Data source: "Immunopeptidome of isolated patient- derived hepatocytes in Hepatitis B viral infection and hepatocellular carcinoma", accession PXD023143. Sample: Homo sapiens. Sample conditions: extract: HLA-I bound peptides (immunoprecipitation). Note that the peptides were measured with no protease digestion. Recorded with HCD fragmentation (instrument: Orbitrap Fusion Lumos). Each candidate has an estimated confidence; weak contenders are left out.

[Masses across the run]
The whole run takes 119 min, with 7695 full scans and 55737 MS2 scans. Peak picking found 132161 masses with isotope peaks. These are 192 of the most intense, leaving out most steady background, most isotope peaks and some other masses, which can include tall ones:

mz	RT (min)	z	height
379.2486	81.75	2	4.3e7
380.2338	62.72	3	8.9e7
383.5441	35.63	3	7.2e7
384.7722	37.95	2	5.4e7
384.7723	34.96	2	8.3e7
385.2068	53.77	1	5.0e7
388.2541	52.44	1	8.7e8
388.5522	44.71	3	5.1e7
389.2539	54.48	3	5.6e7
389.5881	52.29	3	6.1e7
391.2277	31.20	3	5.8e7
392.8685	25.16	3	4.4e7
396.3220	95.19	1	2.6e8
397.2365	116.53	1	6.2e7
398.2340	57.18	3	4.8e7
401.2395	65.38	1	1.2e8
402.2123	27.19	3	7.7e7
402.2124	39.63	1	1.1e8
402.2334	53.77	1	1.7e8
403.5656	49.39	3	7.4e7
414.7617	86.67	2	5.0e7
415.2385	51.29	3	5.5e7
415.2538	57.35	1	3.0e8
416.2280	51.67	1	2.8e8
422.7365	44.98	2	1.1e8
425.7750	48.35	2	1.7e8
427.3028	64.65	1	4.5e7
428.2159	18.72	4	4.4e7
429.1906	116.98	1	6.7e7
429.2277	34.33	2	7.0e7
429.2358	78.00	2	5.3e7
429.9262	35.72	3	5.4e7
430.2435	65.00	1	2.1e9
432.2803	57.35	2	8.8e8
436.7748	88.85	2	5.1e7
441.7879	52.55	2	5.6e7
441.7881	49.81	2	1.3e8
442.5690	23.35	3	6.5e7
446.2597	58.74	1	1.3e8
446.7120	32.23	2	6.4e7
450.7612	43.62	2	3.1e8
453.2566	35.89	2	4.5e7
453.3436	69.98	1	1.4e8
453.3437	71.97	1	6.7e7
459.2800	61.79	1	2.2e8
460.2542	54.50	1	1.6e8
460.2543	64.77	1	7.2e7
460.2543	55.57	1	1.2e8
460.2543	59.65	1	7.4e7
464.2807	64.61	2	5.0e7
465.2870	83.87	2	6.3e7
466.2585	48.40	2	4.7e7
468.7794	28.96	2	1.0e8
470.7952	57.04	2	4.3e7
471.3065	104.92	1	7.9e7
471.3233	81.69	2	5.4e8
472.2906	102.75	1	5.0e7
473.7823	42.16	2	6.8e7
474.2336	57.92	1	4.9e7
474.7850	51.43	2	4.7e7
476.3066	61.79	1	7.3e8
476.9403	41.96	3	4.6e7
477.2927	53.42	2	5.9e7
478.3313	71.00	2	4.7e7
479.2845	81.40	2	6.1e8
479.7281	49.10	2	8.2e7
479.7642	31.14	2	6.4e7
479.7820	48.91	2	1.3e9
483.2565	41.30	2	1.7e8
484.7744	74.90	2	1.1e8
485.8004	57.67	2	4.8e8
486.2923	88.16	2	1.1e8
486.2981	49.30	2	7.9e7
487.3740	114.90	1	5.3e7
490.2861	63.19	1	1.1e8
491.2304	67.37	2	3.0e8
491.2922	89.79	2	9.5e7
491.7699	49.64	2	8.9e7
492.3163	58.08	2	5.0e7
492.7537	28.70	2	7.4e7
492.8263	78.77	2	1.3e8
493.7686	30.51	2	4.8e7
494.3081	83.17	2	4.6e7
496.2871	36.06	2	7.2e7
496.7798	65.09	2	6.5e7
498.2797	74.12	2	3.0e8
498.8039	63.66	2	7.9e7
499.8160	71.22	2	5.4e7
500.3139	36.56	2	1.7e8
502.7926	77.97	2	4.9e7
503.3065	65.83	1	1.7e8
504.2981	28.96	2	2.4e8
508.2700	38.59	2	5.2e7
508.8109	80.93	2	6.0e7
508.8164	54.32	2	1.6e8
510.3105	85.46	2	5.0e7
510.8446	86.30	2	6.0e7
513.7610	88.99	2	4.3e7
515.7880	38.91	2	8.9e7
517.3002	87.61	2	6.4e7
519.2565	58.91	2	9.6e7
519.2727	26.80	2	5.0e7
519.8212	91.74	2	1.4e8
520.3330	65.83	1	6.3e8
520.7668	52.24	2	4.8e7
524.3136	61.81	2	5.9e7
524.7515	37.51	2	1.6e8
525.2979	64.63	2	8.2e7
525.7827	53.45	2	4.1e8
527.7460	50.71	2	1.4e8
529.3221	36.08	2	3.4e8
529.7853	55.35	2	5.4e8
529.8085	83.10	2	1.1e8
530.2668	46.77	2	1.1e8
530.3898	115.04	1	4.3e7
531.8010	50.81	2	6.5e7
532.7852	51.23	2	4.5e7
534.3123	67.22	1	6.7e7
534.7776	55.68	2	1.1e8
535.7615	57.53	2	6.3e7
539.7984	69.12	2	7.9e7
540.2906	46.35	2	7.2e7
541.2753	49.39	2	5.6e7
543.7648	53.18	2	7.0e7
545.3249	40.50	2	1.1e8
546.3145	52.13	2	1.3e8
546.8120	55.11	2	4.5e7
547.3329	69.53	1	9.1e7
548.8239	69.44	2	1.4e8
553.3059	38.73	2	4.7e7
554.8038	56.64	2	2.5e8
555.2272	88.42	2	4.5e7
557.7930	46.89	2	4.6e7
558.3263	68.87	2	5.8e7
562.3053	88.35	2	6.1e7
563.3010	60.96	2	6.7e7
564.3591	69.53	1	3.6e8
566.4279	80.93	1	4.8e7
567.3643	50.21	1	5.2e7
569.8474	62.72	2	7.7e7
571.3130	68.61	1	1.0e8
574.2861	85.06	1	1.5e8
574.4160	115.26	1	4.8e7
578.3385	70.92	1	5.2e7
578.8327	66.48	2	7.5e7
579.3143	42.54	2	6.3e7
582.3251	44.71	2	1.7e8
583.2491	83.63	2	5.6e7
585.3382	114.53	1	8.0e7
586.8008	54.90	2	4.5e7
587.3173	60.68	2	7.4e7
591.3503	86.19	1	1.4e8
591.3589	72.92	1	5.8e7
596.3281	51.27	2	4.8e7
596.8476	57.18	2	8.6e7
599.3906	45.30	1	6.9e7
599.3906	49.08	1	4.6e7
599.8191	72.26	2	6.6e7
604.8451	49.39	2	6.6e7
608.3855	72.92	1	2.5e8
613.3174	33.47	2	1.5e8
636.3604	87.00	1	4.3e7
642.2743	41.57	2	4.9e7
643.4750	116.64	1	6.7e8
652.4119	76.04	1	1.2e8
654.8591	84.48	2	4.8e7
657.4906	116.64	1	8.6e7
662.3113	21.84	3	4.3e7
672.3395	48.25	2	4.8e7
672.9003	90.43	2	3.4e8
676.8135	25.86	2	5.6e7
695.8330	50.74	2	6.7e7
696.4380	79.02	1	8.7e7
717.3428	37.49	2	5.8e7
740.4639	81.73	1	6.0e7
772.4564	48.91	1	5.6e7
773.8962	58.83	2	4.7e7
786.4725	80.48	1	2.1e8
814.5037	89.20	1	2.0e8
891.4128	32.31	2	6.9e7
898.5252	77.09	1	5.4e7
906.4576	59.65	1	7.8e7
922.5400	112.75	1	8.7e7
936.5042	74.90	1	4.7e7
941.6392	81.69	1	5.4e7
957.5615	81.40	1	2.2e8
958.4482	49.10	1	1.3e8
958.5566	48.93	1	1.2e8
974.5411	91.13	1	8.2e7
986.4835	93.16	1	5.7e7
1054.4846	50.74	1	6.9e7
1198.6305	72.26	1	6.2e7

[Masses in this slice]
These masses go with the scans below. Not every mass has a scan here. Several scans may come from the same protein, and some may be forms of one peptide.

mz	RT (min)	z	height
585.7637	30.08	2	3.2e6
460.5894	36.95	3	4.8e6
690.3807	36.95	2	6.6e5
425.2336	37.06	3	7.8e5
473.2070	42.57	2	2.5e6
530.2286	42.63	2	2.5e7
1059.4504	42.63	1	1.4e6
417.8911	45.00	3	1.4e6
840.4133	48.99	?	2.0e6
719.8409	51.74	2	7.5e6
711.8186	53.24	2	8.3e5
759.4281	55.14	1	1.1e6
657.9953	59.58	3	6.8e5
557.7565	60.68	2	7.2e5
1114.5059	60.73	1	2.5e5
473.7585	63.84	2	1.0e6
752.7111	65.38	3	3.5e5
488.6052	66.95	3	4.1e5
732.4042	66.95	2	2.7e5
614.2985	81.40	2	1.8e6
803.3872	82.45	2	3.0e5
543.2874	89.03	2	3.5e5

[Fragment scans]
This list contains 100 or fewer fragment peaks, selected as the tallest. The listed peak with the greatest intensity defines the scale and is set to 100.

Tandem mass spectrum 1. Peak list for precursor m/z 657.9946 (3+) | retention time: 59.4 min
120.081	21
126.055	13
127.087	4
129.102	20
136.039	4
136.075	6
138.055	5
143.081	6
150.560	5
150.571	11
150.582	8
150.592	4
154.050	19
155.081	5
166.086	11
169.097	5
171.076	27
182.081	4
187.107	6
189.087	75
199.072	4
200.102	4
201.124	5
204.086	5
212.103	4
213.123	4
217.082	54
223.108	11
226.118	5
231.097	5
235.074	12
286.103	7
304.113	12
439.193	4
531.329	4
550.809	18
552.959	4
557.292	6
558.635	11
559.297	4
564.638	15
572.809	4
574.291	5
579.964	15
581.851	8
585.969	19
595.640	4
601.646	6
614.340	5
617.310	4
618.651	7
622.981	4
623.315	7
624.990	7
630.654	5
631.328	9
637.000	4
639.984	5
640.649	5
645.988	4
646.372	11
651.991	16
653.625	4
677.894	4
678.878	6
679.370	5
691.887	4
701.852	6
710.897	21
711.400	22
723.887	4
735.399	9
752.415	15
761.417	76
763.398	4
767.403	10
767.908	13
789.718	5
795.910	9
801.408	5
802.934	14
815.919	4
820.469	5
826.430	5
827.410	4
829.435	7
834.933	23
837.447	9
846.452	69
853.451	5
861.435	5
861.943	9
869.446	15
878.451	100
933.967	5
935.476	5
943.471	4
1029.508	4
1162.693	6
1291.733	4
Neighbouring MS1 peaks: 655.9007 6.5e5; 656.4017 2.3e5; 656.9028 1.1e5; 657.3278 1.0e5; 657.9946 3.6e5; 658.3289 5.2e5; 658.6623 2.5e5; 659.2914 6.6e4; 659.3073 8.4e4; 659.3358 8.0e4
Identified fragments: {"y1": 166.086, "y2": 223.108, "y7": 820.469, "y9^2": 531.329, "y10": 1162.693, "y10^2": 581.851, "y11": 1291.733, "y11^2": 646.372, "y12^2": 710.897, "y13^2": 761.417, "y14^2": 834.933, "y15^2": 878.451, "y15^3": 585.969, "b2": 217.082, "b3": 304.113, "y13-18^2": 752.415, "y14-64^2": 802.934, "y15-64^2": 846.452, "y15-18^2": 869.446, "y16-18^2": 933.967, "b2-18": 199.072, "b3-18": 286.103, "a2": 189.087, "precursor-18^3": 651.991, "int TE": 231.097, "int SM[Oxidation]": 235.074, "Imm-F": 120.081, "y12^2+i": 711.400}
Candidate: SESM[Oxidation]TEETLKRAKEIGF (99%)

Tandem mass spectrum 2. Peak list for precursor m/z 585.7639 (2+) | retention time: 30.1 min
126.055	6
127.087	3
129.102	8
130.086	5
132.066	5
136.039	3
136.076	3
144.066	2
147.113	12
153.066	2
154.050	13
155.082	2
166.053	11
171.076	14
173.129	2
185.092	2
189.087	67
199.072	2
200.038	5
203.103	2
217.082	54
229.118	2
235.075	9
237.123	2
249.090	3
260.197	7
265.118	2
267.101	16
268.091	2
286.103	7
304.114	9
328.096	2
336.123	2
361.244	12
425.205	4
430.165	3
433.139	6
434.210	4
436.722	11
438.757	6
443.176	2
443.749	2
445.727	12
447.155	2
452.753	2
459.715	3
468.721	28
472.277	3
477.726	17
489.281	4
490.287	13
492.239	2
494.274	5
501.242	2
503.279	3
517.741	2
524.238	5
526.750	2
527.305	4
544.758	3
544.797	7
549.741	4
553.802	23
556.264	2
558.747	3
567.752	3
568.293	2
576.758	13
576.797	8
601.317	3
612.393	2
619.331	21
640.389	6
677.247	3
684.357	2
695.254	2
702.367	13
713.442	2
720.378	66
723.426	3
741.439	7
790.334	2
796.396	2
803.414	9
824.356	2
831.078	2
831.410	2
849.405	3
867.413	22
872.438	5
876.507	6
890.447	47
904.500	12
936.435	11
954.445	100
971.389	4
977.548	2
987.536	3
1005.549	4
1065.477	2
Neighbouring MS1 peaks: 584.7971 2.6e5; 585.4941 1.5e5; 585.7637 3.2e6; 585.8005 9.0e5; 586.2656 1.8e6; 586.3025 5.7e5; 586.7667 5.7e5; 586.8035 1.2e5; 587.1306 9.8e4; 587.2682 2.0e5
Relative to scan 1, the neutral mass is about 801.45 Da lighter. Recurring here: scan 1's b2 and b3. Moved by the same mass, divided by the ion's charge: scan 1's y10 to 361.244 (y3 here), y11 to 490.287 (y4 here), y14^2 to 434.210 (y7^2 here), y15^2 to 477.726 (y8^2 here).
Identified fragments: {"y1": 147.113, "y2": 260.197, "y3": 361.244, "y4": 490.287, "y5": 619.331, "y6": 720.378, "y7": 867.413, "y7^2": 434.210, "y8": 954.445, "y8^2": 477.726, "b2": 217.082, "b3": 304.114, "y1-18": 129.102, "y1-17": 130.086, "y4-18": 472.277, "y5-18": 601.317, "y6-18": 702.367, "y7-64": 803.414, "y7-18": 849.405, "y7-18^2": 425.205, "y8-64": 890.447, "y8-18": 936.435, "y8-64^2": 445.727, "y8-18^2": 468.721, "y9-18": 1065.477, "b2-18": 199.072, "b3-18": 286.103, "b4-18": 433.139, "a2": 189.087, "precursor-18^2": 576.758, "int SM[Oxidation]": 235.075, "int M[Oxidation]T": 249.090, "int SM[Oxidation]T": 336.123}
Candidate: SESM[Oxidation]TEETLK (99%)

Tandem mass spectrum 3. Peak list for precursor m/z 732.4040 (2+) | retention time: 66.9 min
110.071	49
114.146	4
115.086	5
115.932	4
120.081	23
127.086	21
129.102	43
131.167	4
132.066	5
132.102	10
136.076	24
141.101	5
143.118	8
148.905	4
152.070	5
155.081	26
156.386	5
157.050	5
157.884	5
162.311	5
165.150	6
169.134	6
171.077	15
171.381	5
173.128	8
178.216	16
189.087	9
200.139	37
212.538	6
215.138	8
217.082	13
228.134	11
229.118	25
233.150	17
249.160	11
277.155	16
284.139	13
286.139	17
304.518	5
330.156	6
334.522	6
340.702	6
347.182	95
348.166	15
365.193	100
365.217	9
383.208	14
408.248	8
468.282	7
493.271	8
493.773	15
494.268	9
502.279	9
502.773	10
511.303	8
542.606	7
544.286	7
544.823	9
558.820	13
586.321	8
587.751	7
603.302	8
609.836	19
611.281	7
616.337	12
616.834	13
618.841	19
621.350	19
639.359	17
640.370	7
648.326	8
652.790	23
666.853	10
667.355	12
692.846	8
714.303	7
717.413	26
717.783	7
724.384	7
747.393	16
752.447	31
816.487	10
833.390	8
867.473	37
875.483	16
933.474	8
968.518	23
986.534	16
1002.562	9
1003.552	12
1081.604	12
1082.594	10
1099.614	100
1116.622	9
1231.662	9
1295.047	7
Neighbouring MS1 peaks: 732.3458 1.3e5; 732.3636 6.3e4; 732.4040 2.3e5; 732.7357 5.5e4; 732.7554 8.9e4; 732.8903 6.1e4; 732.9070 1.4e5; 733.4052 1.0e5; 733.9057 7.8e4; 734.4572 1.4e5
Identified fragments: {"y1": 132.102, "y2": 233.150, "y6": 717.413, "y7": 816.487, "y8": 1002.562, "y9": 1099.614, "y10^2": 618.841, "b2": 228.134, "b3": 365.193, "b5": 648.326, "b6": 747.393, "b7": 875.483, "b8": 1003.552, "b8^2": 502.279, "b9": 1116.622, "b9^2": 558.820, "b10": 1231.662, "b10^2": 616.337, "b11^2": 666.853, "y2-18": 215.138, "y9-18": 1081.604, "y9-17": 1082.594, "y10-18^2": 609.836, "b3-18": 347.182, "b3-17": 348.166, "b8-18^2": 493.271, "a2": 200.139, "int DT-28": 189.087, "int DT": 217.082, "int ID": 229.118, "int PW": 284.139, "int PWV": 383.208, "int PWVK": 511.303, "int PWVKQ": 639.359, "int PWVKQI": 752.447, "Imm-H": 110.071, "b10^2+i": 616.834, "b11^2+i": 667.355}
Candidate: NIHPWVKQIDTL (99%)

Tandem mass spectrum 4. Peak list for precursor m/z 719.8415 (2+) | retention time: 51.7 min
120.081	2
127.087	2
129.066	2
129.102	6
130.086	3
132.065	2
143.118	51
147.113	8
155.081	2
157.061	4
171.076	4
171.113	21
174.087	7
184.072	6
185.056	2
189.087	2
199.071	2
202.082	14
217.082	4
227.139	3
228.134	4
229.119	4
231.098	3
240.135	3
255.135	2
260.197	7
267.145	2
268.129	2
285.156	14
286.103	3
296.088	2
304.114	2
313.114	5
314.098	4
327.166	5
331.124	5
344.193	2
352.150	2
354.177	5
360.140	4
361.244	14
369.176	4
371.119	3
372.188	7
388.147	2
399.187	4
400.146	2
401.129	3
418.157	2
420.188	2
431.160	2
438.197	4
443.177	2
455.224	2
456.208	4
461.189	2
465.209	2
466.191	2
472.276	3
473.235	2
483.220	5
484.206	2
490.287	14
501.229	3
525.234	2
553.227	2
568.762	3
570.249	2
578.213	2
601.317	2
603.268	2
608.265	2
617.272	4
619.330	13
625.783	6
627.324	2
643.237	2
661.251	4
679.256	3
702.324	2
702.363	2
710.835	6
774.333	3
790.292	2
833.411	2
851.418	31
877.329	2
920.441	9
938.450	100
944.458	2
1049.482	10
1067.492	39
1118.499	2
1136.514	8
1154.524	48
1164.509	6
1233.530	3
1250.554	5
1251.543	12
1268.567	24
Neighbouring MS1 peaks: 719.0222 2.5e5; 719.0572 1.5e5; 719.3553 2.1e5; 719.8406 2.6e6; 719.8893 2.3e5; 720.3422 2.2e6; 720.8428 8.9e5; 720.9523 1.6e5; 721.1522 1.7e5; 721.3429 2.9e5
Against scan 2, the neutral mass is about 268.16 Da heavier. Shared peaks include that scan's y1, y2, y3, y4 and y5.
Identified fragments: {"y1": 147.113, "y2": 260.197, "y3": 361.244, "y4": 490.287, "y5": 619.330, "y7": 851.418, "y8": 938.450, "y9": 1067.492, "y10": 1154.524, "y11": 1268.567, "b2": 171.113, "b3": 285.156, "b4": 372.188, "b5": 501.229, "y1-18": 129.102, "y1-17": 130.086, "y4-18": 472.276, "y5-18": 601.317, "y6-18": 702.363, "y7-18": 833.411, "y8-18": 920.441, "y9-18": 1049.482, "y10-18": 1136.514, "y10-18^2": 568.762, "y11-18": 1250.554, "y11-17": 1251.543, "y11-18^2": 625.783, "b3-18": 267.145, "b3-17": 268.129, "b4-18": 354.177, "b5-18": 483.220, "b5-17": 484.206, "b6-18": 570.249, "a2": 143.118, "a4": 344.193, "a5": 473.235, "precursor-18^2": 710.835, "int NS-28": 174.087, "int NS-18": 184.072, "int SE-28": 189.087, "int SE-18": 199.071, "int NS": 202.082, "int SE": 217.082, "int LN": 228.134, "int TE": 231.098, "int SES-18": 286.103, "int SES": 304.114, "int NSE-18": 313.114, "int NSE": 331.124, "int TEE": 360.140, "int NSES": 418.157, "int TEET": 461.189}
Candidate: GLNSESMTEETLK (99%)

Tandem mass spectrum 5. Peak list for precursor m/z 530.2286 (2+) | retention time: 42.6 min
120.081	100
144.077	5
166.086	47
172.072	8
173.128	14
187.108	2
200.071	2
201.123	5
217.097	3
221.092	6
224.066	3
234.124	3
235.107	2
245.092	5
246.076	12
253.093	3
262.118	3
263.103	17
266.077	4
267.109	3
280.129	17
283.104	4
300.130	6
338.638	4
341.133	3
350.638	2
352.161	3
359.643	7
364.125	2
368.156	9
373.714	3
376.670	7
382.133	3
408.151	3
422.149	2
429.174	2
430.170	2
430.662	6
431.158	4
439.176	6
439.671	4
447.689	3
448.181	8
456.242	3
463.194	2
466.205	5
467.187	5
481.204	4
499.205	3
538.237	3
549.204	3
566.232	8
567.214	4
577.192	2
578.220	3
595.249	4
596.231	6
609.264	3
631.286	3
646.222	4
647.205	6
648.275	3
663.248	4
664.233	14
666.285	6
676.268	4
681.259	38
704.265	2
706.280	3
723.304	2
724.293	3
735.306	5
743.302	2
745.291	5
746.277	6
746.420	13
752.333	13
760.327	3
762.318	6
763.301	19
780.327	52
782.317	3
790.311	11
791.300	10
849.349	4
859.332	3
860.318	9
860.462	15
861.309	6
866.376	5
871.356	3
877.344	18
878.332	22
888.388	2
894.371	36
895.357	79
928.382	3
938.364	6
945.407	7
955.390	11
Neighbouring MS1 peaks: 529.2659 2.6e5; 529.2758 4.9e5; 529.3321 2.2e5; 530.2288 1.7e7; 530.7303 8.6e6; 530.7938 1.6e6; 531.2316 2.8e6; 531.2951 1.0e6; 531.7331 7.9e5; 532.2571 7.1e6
Identified fragments: {"y1": 166.086, "y2": 280.129, "y5": 631.286, "y6": 760.327, "y7": 888.388, "y8": 945.407, "b2": 172.072, "b3": 300.130, "b4": 429.174, "b5": 566.232, "b6": 681.259, "b6^2": 341.133, "b7": 780.327, "b8": 894.371, "b8^2": 447.689, "y2-18": 262.118, "y2-17": 263.103, "y6-17": 743.302, "y7-17": 871.356, "y8-17": 928.382, "b3-17": 283.104, "b5-17": 549.204, "b6-18": 663.248, "b6-17": 664.233, "b7-18": 762.318, "b7-17": 763.301, "b8-17": 877.344, "b8-17^2": 439.176, "a2": 144.077, "a5": 538.237, "a7": 752.333, "a8": 866.376, "int HD": 253.093, "int EH": 267.109, "int HDV": 352.161, "int EHD-18": 364.125, "int EHD": 382.133, "int HDVN": 466.205, "int EHDV": 481.204, "Imm-F": 120.081}
Candidate: NGQEHDVNF (99%)

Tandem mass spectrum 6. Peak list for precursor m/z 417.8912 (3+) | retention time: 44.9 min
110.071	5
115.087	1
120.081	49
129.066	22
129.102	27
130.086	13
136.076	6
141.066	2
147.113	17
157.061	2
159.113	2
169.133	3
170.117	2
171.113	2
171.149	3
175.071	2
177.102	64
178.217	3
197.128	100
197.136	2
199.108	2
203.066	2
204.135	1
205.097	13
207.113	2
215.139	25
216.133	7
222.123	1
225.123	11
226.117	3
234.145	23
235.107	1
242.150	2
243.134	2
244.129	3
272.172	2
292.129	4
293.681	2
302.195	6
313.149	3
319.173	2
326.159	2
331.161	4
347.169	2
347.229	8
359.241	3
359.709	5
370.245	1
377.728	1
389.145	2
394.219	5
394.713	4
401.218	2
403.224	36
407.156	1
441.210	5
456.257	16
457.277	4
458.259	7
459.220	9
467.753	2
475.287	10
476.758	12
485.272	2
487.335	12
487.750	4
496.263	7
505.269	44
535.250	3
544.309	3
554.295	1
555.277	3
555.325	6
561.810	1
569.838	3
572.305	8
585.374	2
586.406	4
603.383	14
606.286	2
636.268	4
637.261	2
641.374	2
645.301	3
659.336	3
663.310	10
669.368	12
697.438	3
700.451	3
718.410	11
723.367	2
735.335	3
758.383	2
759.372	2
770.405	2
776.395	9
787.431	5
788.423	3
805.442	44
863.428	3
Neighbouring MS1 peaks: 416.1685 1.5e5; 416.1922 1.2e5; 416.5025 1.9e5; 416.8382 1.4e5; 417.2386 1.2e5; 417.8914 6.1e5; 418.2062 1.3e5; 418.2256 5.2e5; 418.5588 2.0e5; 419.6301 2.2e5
Identified fragments: {"y1": 147.113, "y2": 234.145, "y3": 347.229, "y4": 475.287, "y5": 603.383, "y5^2": 302.195, "y6": 718.410, "y6^2": 359.709, "y7": 805.442, "y7^2": 403.224, "y8^2": 476.758, "y9^2": 505.269, "y10^2": 561.810, "b2": 243.134, "y1-18": 129.102, "y1-17": 130.086, "y2-18": 216.133, "y4-18": 457.277, "y4-17": 458.259, "y5-18": 585.374, "y5-17^2": 293.681, "y7-18": 787.431, "y7-18^2": 394.219, "y7-17^2": 394.713, "y8-18^2": 467.753, "y9-18^2": 496.263, "b2-18": 225.123, "b7-18": 759.372, "a2": 215.139, "int IG": 171.113, "int SD-28": 175.071, "int GF-28": 177.102, "int SD": 203.066, "int GF": 205.097, "int FS-28": 207.113, "int FS": 235.107, "int QI": 242.150, "int DK": 244.129, "int GFS": 292.129, "int SDK-18": 313.149, "int SDK": 331.161, "int KQI": 370.245, "int GFSD": 407.156, "int SDKQ": 459.220, "int DKQI": 485.272, "Imm-F": 120.081}
Candidate: EIGFSDKQISK (99%)

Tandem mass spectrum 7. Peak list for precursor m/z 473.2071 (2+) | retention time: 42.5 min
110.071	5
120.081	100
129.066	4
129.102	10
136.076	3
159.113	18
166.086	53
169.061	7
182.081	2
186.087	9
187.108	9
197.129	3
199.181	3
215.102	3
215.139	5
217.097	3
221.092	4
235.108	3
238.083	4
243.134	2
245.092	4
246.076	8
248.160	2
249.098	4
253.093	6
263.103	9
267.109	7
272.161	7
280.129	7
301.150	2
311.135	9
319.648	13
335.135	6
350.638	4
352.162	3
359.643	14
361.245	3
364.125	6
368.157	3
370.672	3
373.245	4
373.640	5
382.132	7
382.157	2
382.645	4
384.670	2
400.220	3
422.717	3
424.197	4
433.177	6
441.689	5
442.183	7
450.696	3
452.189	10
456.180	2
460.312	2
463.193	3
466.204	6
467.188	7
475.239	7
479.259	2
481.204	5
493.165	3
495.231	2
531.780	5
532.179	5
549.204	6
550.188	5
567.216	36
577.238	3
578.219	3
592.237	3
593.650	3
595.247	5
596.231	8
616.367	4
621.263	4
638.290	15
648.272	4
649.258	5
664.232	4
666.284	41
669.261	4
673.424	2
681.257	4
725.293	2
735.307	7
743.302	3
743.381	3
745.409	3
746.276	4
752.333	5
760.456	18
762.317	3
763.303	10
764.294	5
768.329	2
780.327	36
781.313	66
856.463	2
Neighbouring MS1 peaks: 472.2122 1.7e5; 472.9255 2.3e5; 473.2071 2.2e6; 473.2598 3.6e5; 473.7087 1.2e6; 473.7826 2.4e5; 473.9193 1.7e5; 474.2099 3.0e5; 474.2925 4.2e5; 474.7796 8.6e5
Against scan 5, the neutral mass is about 114.04 Da lighter. Shared peaks include that scan's y1 and y2. Moved by the same mass: scan 5's b3 to 186.087 (b2 here), b5 to 452.189 (b4 here), b6 to 567.216 (b5 here), b7 to 666.284 (b6 here), b8 to 780.327 (b7 here).
Identified fragments: {"y1": 166.086, "y2": 280.129, "b2": 186.087, "b4": 452.189, "b5": 567.216, "b6": 666.284, "b7": 780.327, "y2-17": 263.103, "y6-17": 743.302, "b2-17": 169.061, "b5-18": 549.204, "b5-17": 550.188, "b6-18": 648.272, "b6-17": 649.258, "b7-18": 762.317, "b7-17": 763.303, "b7-17^2": 382.157, "a4": 424.197, "a6": 638.290, "a7": 752.333, "int DV": 215.102, "int EH-18": 249.098, "int HD": 253.093, "int EH": 267.109, "int HDV": 352.162, "int HDVN": 466.204, "int EHDV": 481.204, "Imm-H": 110.071, "Imm-F": 120.081}
Candidate: GQEHDVNF (95%)
Probably co-isolated: SVSNVVITK (2+), giving b2 187.108, y2 248.160, y3 361.245, y4 460.312, y6 673.424, y7 760.456

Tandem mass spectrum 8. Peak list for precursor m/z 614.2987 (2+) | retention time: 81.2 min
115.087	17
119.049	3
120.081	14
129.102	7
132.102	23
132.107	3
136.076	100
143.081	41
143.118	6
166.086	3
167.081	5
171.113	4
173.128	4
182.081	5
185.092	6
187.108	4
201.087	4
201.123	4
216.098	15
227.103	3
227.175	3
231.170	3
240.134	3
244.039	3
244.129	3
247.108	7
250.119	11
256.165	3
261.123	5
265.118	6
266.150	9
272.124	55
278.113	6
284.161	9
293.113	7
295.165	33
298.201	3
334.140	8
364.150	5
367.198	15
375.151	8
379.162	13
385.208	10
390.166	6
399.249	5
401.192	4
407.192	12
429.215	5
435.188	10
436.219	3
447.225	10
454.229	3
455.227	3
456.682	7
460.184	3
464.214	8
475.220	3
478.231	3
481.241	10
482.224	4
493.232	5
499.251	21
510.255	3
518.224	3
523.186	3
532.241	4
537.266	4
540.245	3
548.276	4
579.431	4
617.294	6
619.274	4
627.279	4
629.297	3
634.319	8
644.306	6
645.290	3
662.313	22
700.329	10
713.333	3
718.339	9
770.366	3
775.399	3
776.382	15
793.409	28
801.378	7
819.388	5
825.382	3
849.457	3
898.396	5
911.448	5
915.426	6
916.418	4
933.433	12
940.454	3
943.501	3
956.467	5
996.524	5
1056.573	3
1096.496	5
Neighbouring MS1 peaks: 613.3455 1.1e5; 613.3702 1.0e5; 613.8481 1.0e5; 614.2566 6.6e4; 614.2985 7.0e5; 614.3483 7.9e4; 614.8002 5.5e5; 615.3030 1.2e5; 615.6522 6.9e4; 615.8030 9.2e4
Identified fragments: {"y1": 132.102, "y2": 295.165, "y4": 510.255, "y7": 793.409, "y8": 956.467, "b2": 143.081, "b3": 272.124, "b4": 435.188, "b5": 532.241, "b6": 619.274, "b7": 718.339, "b8": 819.388, "b9": 933.433, "b10": 1096.496, "y4-17": 493.232, "y7-18": 775.399, "y7-17": 776.382, "b7-18": 700.329, "b8-18": 801.378, "b9-18": 915.426, "a2": 115.087, "a3": 244.129, "a4": 407.192, "int PS-18": 167.081, "int VT-28": 173.128, "int PS": 185.092, "int SV": 187.108, "int AE": 201.087, "int VT": 201.123, "int TN": 216.098, "int NY-28": 250.119, "int YP": 261.123, "int EY-28": 265.118, "int PSV-18": 266.150, "int NY": 278.113, "int PSV": 284.161, "int EY": 293.113, "int AEY": 364.150, "int TNY": 379.162, "int PSVT": 385.208, "int EYP": 390.166, "int YPSV": 447.225, "int VTNY": 478.231, "int PSVTN": 499.251, "int PSVTNY": 662.313, "Imm-Y": 136.076}
Candidate: AAEYPSVTNYL (99%)

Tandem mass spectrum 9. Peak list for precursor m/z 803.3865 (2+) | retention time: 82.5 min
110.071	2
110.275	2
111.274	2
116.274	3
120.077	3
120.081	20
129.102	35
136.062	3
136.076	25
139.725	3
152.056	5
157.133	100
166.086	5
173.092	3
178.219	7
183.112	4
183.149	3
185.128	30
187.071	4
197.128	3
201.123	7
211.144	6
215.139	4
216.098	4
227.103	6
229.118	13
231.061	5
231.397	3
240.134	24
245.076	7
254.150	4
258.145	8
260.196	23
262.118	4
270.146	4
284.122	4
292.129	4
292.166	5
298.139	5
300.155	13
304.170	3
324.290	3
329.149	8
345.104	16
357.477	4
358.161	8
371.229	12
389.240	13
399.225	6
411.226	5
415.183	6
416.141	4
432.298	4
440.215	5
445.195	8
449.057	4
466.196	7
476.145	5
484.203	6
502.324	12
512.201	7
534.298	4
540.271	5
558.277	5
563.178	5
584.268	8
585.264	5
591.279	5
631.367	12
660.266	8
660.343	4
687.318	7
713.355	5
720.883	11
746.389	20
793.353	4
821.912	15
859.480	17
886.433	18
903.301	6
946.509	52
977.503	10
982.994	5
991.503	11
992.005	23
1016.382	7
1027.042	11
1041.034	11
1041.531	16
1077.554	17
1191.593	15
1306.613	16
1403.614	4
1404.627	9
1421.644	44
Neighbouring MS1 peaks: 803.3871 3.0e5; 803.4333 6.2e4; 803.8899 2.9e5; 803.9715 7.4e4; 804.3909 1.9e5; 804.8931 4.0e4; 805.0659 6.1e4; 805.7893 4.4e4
Identified fragments: {"y2": 260.196, "y3": 389.240, "y4": 502.324, "y5": 631.367, "y6": 746.389, "y7": 859.480, "y8": 946.509, "y9": 1077.554, "y10": 1191.593, "y11": 1306.613, "y12": 1421.644, "b2": 185.128, "b3": 300.155, "b4": 415.183, "b6": 660.266, "y3-18": 371.229, "y12-17": 1404.627, "b5-17": 512.201, "a2": 157.133, "int SL-18": 183.112, "int SL": 201.123, "int ID": 229.118, "int DD": 231.061, "int EK-18": 240.134, "int DE": 245.076, "int EK": 258.145, "int DDN": 345.104, "int LDE": 358.161, "int SLDE": 445.195, "int DDNM": 476.145}
Candidate: AIDDNMSLDEIEKL (99%)

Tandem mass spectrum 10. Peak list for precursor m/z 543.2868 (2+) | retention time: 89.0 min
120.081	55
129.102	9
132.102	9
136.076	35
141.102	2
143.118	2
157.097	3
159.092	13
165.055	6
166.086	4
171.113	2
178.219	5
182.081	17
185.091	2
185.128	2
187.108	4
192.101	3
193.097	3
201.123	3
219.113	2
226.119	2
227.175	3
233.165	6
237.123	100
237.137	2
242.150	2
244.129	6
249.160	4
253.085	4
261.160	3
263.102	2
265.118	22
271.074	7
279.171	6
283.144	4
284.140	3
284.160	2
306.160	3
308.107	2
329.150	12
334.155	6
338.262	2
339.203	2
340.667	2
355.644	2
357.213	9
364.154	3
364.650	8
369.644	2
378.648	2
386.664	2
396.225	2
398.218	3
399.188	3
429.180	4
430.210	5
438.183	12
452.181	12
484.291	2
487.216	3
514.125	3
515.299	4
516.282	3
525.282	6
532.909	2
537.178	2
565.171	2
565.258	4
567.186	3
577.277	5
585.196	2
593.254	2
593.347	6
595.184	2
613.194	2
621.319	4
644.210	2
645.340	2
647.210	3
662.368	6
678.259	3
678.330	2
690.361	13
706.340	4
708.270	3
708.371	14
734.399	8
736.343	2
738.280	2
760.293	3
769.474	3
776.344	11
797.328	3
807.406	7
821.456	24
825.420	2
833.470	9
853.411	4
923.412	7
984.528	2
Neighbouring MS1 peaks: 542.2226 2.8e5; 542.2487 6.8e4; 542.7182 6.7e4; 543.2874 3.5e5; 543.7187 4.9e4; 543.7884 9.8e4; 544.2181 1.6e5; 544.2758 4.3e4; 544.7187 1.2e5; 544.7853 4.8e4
Identified fragments: {"y1": 132.102, "y2": 279.171, "y4": 593.347, "y5": 708.371, "y6": 821.456, "y7": 984.528, "b2": 265.118, "b5": 621.319, "b6": 807.406, "y2-18": 261.160, "y5-18": 690.361, "a2": 237.123, "int DK": 244.129, "int WF-28": 306.160, "int WF": 334.155, "int IDK": 357.213, "int DKW": 430.210, "int DKWF": 577.277, "Imm-F": 120.081, "Imm-Y": 136.076, "Imm-W": 159.092}
Candidate: TYIDKWFL (99%)

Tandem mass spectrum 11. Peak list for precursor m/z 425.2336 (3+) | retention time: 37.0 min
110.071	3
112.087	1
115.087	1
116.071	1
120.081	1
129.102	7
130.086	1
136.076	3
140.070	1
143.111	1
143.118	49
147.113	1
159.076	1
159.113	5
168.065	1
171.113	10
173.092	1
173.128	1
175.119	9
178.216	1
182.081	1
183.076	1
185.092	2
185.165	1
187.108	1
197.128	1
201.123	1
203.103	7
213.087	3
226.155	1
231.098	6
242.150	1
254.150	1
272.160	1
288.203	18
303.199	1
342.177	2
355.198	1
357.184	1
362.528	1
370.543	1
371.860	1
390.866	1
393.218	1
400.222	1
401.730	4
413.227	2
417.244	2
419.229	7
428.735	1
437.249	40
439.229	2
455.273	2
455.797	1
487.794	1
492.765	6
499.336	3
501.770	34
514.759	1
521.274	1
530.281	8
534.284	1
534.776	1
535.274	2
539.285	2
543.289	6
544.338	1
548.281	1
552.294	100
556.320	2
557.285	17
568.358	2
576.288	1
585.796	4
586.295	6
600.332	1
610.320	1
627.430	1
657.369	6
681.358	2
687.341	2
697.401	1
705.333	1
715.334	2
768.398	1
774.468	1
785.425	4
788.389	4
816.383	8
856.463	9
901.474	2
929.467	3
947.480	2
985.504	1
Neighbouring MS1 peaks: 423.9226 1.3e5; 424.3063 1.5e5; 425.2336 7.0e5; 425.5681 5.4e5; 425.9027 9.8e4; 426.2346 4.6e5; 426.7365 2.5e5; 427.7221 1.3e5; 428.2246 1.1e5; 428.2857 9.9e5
Identified fragments: {"y1": 175.119, "y2": 288.203, "y3": 417.244, "y6^2": 401.730, "y7^2": 437.249, "y8^2": 501.770, "y9^2": 552.294, "b2": 171.113, "b3": 272.160, "y3-17": 400.222, "y4-17": 556.320, "y5-17": 657.369, "y6-17": 785.425, "y6-17^2": 393.218, "y7-17": 856.463, "y7-17^2": 428.735, "y8-17": 985.504, "y8-18^2": 492.765, "y9-18^2": 543.289, "b3-18": 254.150, "a2": 143.118, "precursor-18^3": 419.229, "int TE-28": 203.103, "int TE-18": 213.087, "int TE": 231.098, "Imm-R-17": 112.087}
Candidate: GLTEAQTRELR (99%)

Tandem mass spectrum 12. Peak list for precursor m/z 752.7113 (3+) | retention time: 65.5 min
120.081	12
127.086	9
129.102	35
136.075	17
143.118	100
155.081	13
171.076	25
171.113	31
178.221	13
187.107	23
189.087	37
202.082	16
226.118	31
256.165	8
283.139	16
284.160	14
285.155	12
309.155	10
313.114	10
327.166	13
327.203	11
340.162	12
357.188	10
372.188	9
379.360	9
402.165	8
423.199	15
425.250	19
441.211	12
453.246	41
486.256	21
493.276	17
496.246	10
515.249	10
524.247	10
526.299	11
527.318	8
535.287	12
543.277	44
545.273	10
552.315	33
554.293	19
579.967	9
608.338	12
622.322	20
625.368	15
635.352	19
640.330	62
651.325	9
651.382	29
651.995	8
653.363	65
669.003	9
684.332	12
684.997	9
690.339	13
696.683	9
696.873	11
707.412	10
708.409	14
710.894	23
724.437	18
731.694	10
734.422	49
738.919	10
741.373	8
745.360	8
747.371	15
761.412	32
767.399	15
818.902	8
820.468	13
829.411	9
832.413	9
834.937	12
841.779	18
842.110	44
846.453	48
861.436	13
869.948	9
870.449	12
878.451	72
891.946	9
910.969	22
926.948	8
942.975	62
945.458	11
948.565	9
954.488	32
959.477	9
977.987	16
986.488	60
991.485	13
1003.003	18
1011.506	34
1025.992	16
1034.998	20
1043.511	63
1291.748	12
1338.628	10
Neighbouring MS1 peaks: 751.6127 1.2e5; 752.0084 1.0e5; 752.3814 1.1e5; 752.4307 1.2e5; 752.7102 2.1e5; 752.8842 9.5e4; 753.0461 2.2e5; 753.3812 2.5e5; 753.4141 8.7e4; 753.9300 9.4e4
Relative to scan 1, the neutral mass is about 284.15 Da heavier. Shared peaks include that scan's y7, y11, y12^2, y13^2, y14^2 and y15^2.
Identified fragments: {"y7": 820.468, "y8": 948.565, "y11": 1291.748, "y12^2": 710.894, "y13^2": 761.412, "y14^2": 834.937, "y15^2": 878.451, "y16^2": 942.975, "y17^2": 986.488, "y18^2": 1043.511, "b2": 171.113, "b3": 285.155, "b4": 372.188, "y15-64^2": 846.453, "y16-64^2": 910.969, "y17-64^2": 954.488, "y18-64^2": 1011.506, "y18-17^2": 1034.998, "a2": 143.118, "Imm-F": 120.081}
Candidate: GLNSESM[Oxidation]TEETLKRAKEIGF (99%)

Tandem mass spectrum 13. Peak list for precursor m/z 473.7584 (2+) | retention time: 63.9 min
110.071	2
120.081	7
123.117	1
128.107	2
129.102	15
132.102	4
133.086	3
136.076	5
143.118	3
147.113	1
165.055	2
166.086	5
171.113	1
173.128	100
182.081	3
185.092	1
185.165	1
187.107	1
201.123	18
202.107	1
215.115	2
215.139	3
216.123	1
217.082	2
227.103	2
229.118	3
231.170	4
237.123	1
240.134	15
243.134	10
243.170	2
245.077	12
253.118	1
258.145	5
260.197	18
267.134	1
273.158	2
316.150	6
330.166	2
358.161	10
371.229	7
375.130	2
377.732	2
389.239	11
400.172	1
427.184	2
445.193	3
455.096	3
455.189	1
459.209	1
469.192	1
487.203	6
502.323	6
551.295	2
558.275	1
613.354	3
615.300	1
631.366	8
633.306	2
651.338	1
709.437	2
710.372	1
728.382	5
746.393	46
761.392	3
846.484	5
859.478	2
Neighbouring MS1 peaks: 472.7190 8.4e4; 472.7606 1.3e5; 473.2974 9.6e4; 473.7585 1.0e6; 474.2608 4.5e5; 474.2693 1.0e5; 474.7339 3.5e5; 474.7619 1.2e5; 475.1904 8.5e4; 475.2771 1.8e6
Against scan 9, the neutral mass is about 659.26 Da lighter. Recurring here: scan 9's y2, y3, y4, y5, y6 and y7.
Identified fragments: {"y1": 132.102, "y2": 260.197, "y3": 389.239, "y4": 502.323, "y5": 631.366, "y6": 746.393, "y7": 859.478, "b2": 201.123, "b3": 316.150, "b4": 445.193, "b5": 558.275, "y2-17": 243.170, "y3-18": 371.229, "y5-18": 613.354, "y6-18": 728.382, "b4-18": 427.184, "a2": 173.128, "int EI-28": 215.139, "int DE-28": 217.082, "int LD": 229.118, "int EK-18": 240.134, "int EI": 243.134, "int DE": 245.077, "int EK": 258.145, "int LDE": 358.161, "int DEIE": 487.203}
Candidate: SLDEIEKL (99%)

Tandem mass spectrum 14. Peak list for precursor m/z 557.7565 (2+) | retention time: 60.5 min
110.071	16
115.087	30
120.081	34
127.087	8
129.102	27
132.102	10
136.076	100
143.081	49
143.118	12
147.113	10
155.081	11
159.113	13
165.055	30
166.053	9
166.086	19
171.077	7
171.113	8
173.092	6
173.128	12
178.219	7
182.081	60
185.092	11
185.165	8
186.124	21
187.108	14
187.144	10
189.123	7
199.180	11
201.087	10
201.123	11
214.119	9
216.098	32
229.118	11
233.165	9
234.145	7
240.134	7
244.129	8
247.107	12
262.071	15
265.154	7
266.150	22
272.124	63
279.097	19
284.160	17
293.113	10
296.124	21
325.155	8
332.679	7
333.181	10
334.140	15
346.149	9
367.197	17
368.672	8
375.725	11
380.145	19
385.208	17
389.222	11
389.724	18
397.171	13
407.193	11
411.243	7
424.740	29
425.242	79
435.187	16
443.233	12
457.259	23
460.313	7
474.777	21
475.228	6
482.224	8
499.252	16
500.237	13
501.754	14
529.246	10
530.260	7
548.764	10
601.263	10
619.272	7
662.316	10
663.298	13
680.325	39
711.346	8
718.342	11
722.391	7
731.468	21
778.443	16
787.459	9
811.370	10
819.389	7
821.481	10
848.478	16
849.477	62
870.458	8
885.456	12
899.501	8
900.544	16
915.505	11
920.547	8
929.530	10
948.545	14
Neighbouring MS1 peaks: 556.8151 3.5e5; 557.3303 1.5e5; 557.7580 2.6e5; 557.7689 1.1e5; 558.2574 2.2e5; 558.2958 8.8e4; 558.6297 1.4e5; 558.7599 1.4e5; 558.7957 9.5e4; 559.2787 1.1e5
Relative to scan 8, this peptide measures about 113.08 Da lighter. Shared peaks include that scan's b2, b3, b4, b6, b7 and b8. Shifted by that mass: scan 8's y2 to 182.081 (y1 here), y4 to 397.171 (y3 here), y7 to 680.325 (y6 here).
Identified fragments: {"y1": 182.081, "y2": 296.124, "y3": 397.171, "y6": 680.325, "b2": 143.081, "b3": 272.124, "b4": 435.187, "b6": 619.272, "b7": 718.342, "b8": 819.389, "y2-17": 279.097, "y3-17": 380.145, "y6-18": 662.316, "y6-17": 663.298, "b6-18": 601.263, "a2": 115.087, "a3": 244.129, "a4": 407.193, "int PSV-18": 266.150, "int PSV": 284.160, "int PSVT": 385.208, "int PSVTN": 499.252, "Imm-Y": 136.076}
Candidate: AAEYPSVTNY (99%)

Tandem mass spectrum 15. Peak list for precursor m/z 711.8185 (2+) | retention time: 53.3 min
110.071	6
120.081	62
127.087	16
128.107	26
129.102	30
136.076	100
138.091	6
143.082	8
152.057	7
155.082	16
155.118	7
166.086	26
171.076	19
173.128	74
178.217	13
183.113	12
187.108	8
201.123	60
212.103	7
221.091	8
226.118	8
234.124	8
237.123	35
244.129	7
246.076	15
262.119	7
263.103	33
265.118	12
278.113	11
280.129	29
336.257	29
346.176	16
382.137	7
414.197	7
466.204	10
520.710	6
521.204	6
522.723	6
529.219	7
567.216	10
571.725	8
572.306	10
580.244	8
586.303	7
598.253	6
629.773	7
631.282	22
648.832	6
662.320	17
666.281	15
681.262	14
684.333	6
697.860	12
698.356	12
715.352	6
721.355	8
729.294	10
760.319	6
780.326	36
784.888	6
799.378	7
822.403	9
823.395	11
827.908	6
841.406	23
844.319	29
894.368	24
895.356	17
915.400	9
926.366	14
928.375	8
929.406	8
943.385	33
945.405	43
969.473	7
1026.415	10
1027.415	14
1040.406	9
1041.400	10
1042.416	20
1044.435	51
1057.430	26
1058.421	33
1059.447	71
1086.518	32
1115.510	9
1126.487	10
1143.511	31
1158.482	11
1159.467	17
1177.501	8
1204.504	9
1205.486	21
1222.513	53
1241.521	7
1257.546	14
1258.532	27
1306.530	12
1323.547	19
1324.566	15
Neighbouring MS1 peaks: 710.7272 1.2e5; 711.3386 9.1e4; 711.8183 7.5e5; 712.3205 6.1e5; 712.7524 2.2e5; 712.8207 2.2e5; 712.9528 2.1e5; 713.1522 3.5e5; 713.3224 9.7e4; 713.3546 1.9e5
Compared with scan 5, the neutral mass is about 363.18 Da heavier. Shared peaks include that scan's y1, y2, y5, y6 and y8. Moved by the same mass, divided by the ion's charge: that scan's b5 to 929.406 (b8 here), b6 to 1044.435 (b9 here), b6^2 to 522.723 (b9^2 here), b7 to 1143.511 (b10 here), b8 to 1257.546 (b11 here).
Identified fragments: {"y1": 166.086, "y2": 280.129, "y5": 631.282, "y6": 760.319, "y8": 945.405, "y9": 1059.447, "y10": 1222.513, "y11": 1323.547, "b2": 201.123, "b8": 929.406, "b9": 1044.435, "b9^2": 522.723, "b10": 1143.511, "b11": 1257.546, "y2-18": 262.119, "y2-17": 263.103, "y8-17": 928.375, "y9-17": 1042.416, "y10-18": 1204.504, "y10-17": 1205.486, "y11-17": 1306.530, "b2-18": 183.113, "b3-18": 346.176, "b9-18": 1026.415, "b9-17": 1027.415, "b10-17": 1126.487, "a2": 173.128, "a10": 1115.510, "int TY-28": 237.123, "int TY": 265.118, "int YN": 278.113, "int EHD": 382.137, "int HDVN": 466.204, "Imm-H": 110.071, "Imm-F": 120.081, "Imm-Y": 136.076}
Candidate: VTYNGQEHDVNF (99%)

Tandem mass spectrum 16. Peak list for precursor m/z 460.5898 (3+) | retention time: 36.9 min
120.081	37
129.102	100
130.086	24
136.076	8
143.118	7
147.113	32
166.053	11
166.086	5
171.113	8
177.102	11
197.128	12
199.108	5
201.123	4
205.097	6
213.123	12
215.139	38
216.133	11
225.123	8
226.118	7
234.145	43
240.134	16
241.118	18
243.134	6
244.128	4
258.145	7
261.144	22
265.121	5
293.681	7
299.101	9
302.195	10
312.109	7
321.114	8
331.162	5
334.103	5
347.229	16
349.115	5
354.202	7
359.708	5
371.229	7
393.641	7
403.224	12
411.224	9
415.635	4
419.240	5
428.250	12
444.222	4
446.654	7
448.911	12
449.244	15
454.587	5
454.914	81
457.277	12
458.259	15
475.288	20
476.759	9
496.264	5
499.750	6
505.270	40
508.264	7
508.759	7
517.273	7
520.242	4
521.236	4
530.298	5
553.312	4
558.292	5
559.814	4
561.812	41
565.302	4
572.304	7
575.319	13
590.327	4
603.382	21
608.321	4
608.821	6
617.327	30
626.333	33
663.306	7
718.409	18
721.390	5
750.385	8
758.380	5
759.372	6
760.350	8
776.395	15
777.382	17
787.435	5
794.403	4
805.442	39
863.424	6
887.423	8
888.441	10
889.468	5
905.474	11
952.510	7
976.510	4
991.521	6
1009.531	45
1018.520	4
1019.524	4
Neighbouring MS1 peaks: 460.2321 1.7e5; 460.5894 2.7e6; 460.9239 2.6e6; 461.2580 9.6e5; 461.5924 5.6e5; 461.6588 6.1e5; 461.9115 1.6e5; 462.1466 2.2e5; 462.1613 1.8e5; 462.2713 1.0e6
Relative to scan 6, the neutral mass is about 128.10 Da heavier. Shared peaks include scan 6's y5^2, y6, y6^2, y7, y7^2, y8^2, y9^2 and y10^2. Moved by the same mass: that scan's b2 to 371.229 (b3 here).
Identified fragments: {"y1": 147.113, "y2": 234.145, "y3": 347.229, "y4": 475.288, "y5": 603.382, "y5^2": 302.195, "y6": 718.409, "y6^2": 359.708, "y7": 805.442, "y7^2": 403.224, "y8": 952.510, "y8^2": 476.759, "y9": 1009.531, "y9^2": 505.270, "y10^2": 561.812, "y11^2": 626.333, "b2": 258.145, "b3": 371.229, "b4": 428.250, "b5": 575.319, "b7": 777.382, "b8": 905.474, "b9^2": 517.273, "b11^2": 617.327, "y1-18": 129.102, "y1-17": 130.086, "y2-18": 216.133, "y4-18": 457.277, "y4-17": 458.259, "y5-17^2": 293.681, "y7-18": 787.435, "y9-18": 991.521, "y9-18^2": 496.264, "b2-18": 240.134, "b2-17": 241.118, "b3-17": 354.202, "b4-17": 411.224, "b5-17": 558.292, "b7-18": 759.372, "b7-17": 760.350, "b8-17": 888.441, "b9-18^2": 508.264, "b9-17^2": 508.759, "b10-17^2": 565.302, "b11-18^2": 608.321, "precursor-18^3": 454.587, "precursor-17^3": 454.914, "int IG-28": 143.118, "int IG": 171.113, "int GF-28": 177.102, "int IS": 201.123, "int GF": 205.097, "int EI-28": 215.139, "int EI-18": 225.123, "int EI": 243.134, "int DK": 244.128, "int SDK": 331.162, "Imm-F": 120.081, "b11-18^2+i": 608.821}
Candidate: KEIGFSDKQISK (99%)

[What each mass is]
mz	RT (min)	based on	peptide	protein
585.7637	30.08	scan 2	SESM[Oxidation]TEETLK	CPS1
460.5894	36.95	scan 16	KEIGFSDKQISK	CPS1
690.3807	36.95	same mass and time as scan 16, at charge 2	KEIGFSDKQISK	CPS1
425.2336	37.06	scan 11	GLTEAQTRELR	CPS1
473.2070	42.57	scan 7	GQEHDVNF	CPS1
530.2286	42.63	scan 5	NGQEHDVNF	CPS1
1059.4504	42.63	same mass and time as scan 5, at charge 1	NGQEHDVNF	CPS1
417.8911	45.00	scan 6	EIGFSDKQISK	CPS1
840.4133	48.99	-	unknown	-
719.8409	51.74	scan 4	GLNSESMTEETLK	CPS1
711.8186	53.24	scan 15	VTYNGQEHDVNF	CPS1
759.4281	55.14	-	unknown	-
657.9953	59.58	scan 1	SESM[Oxidation]TEETLKRAKEIGF	CPS1
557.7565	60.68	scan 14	AAEYPSVTNY	CPS1
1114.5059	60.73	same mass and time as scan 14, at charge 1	AAEYPSVTNY	CPS1
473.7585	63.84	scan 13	SLDEIEKL	CPS1
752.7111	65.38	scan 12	GLNSESM[Oxidation]TEETLKRAKEIGF	CPS1
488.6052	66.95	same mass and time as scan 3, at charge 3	NIHPWVKQIDTL	CPS1
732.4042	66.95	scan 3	NIHPWVKQIDTL	CPS1
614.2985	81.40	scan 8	AAEYPSVTNYL	CPS1
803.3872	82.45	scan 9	AIDDNMSLDEIEKL	CPS1
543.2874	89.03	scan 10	TYIDKWFL	CPS1

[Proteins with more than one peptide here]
- Scans 1, 2, 3, 4, 5, 6, 7, 8, 9, 10, 11, 12, 13, 14, 15 and 16: 16 peptides of Carbamoyl-phosphate synthase [ammonia], mitochondrial (CPS1, P31327). These scans cover residues 857-878, 893-919, 922-932, 936-958 and 960-971 of its 1500 residues.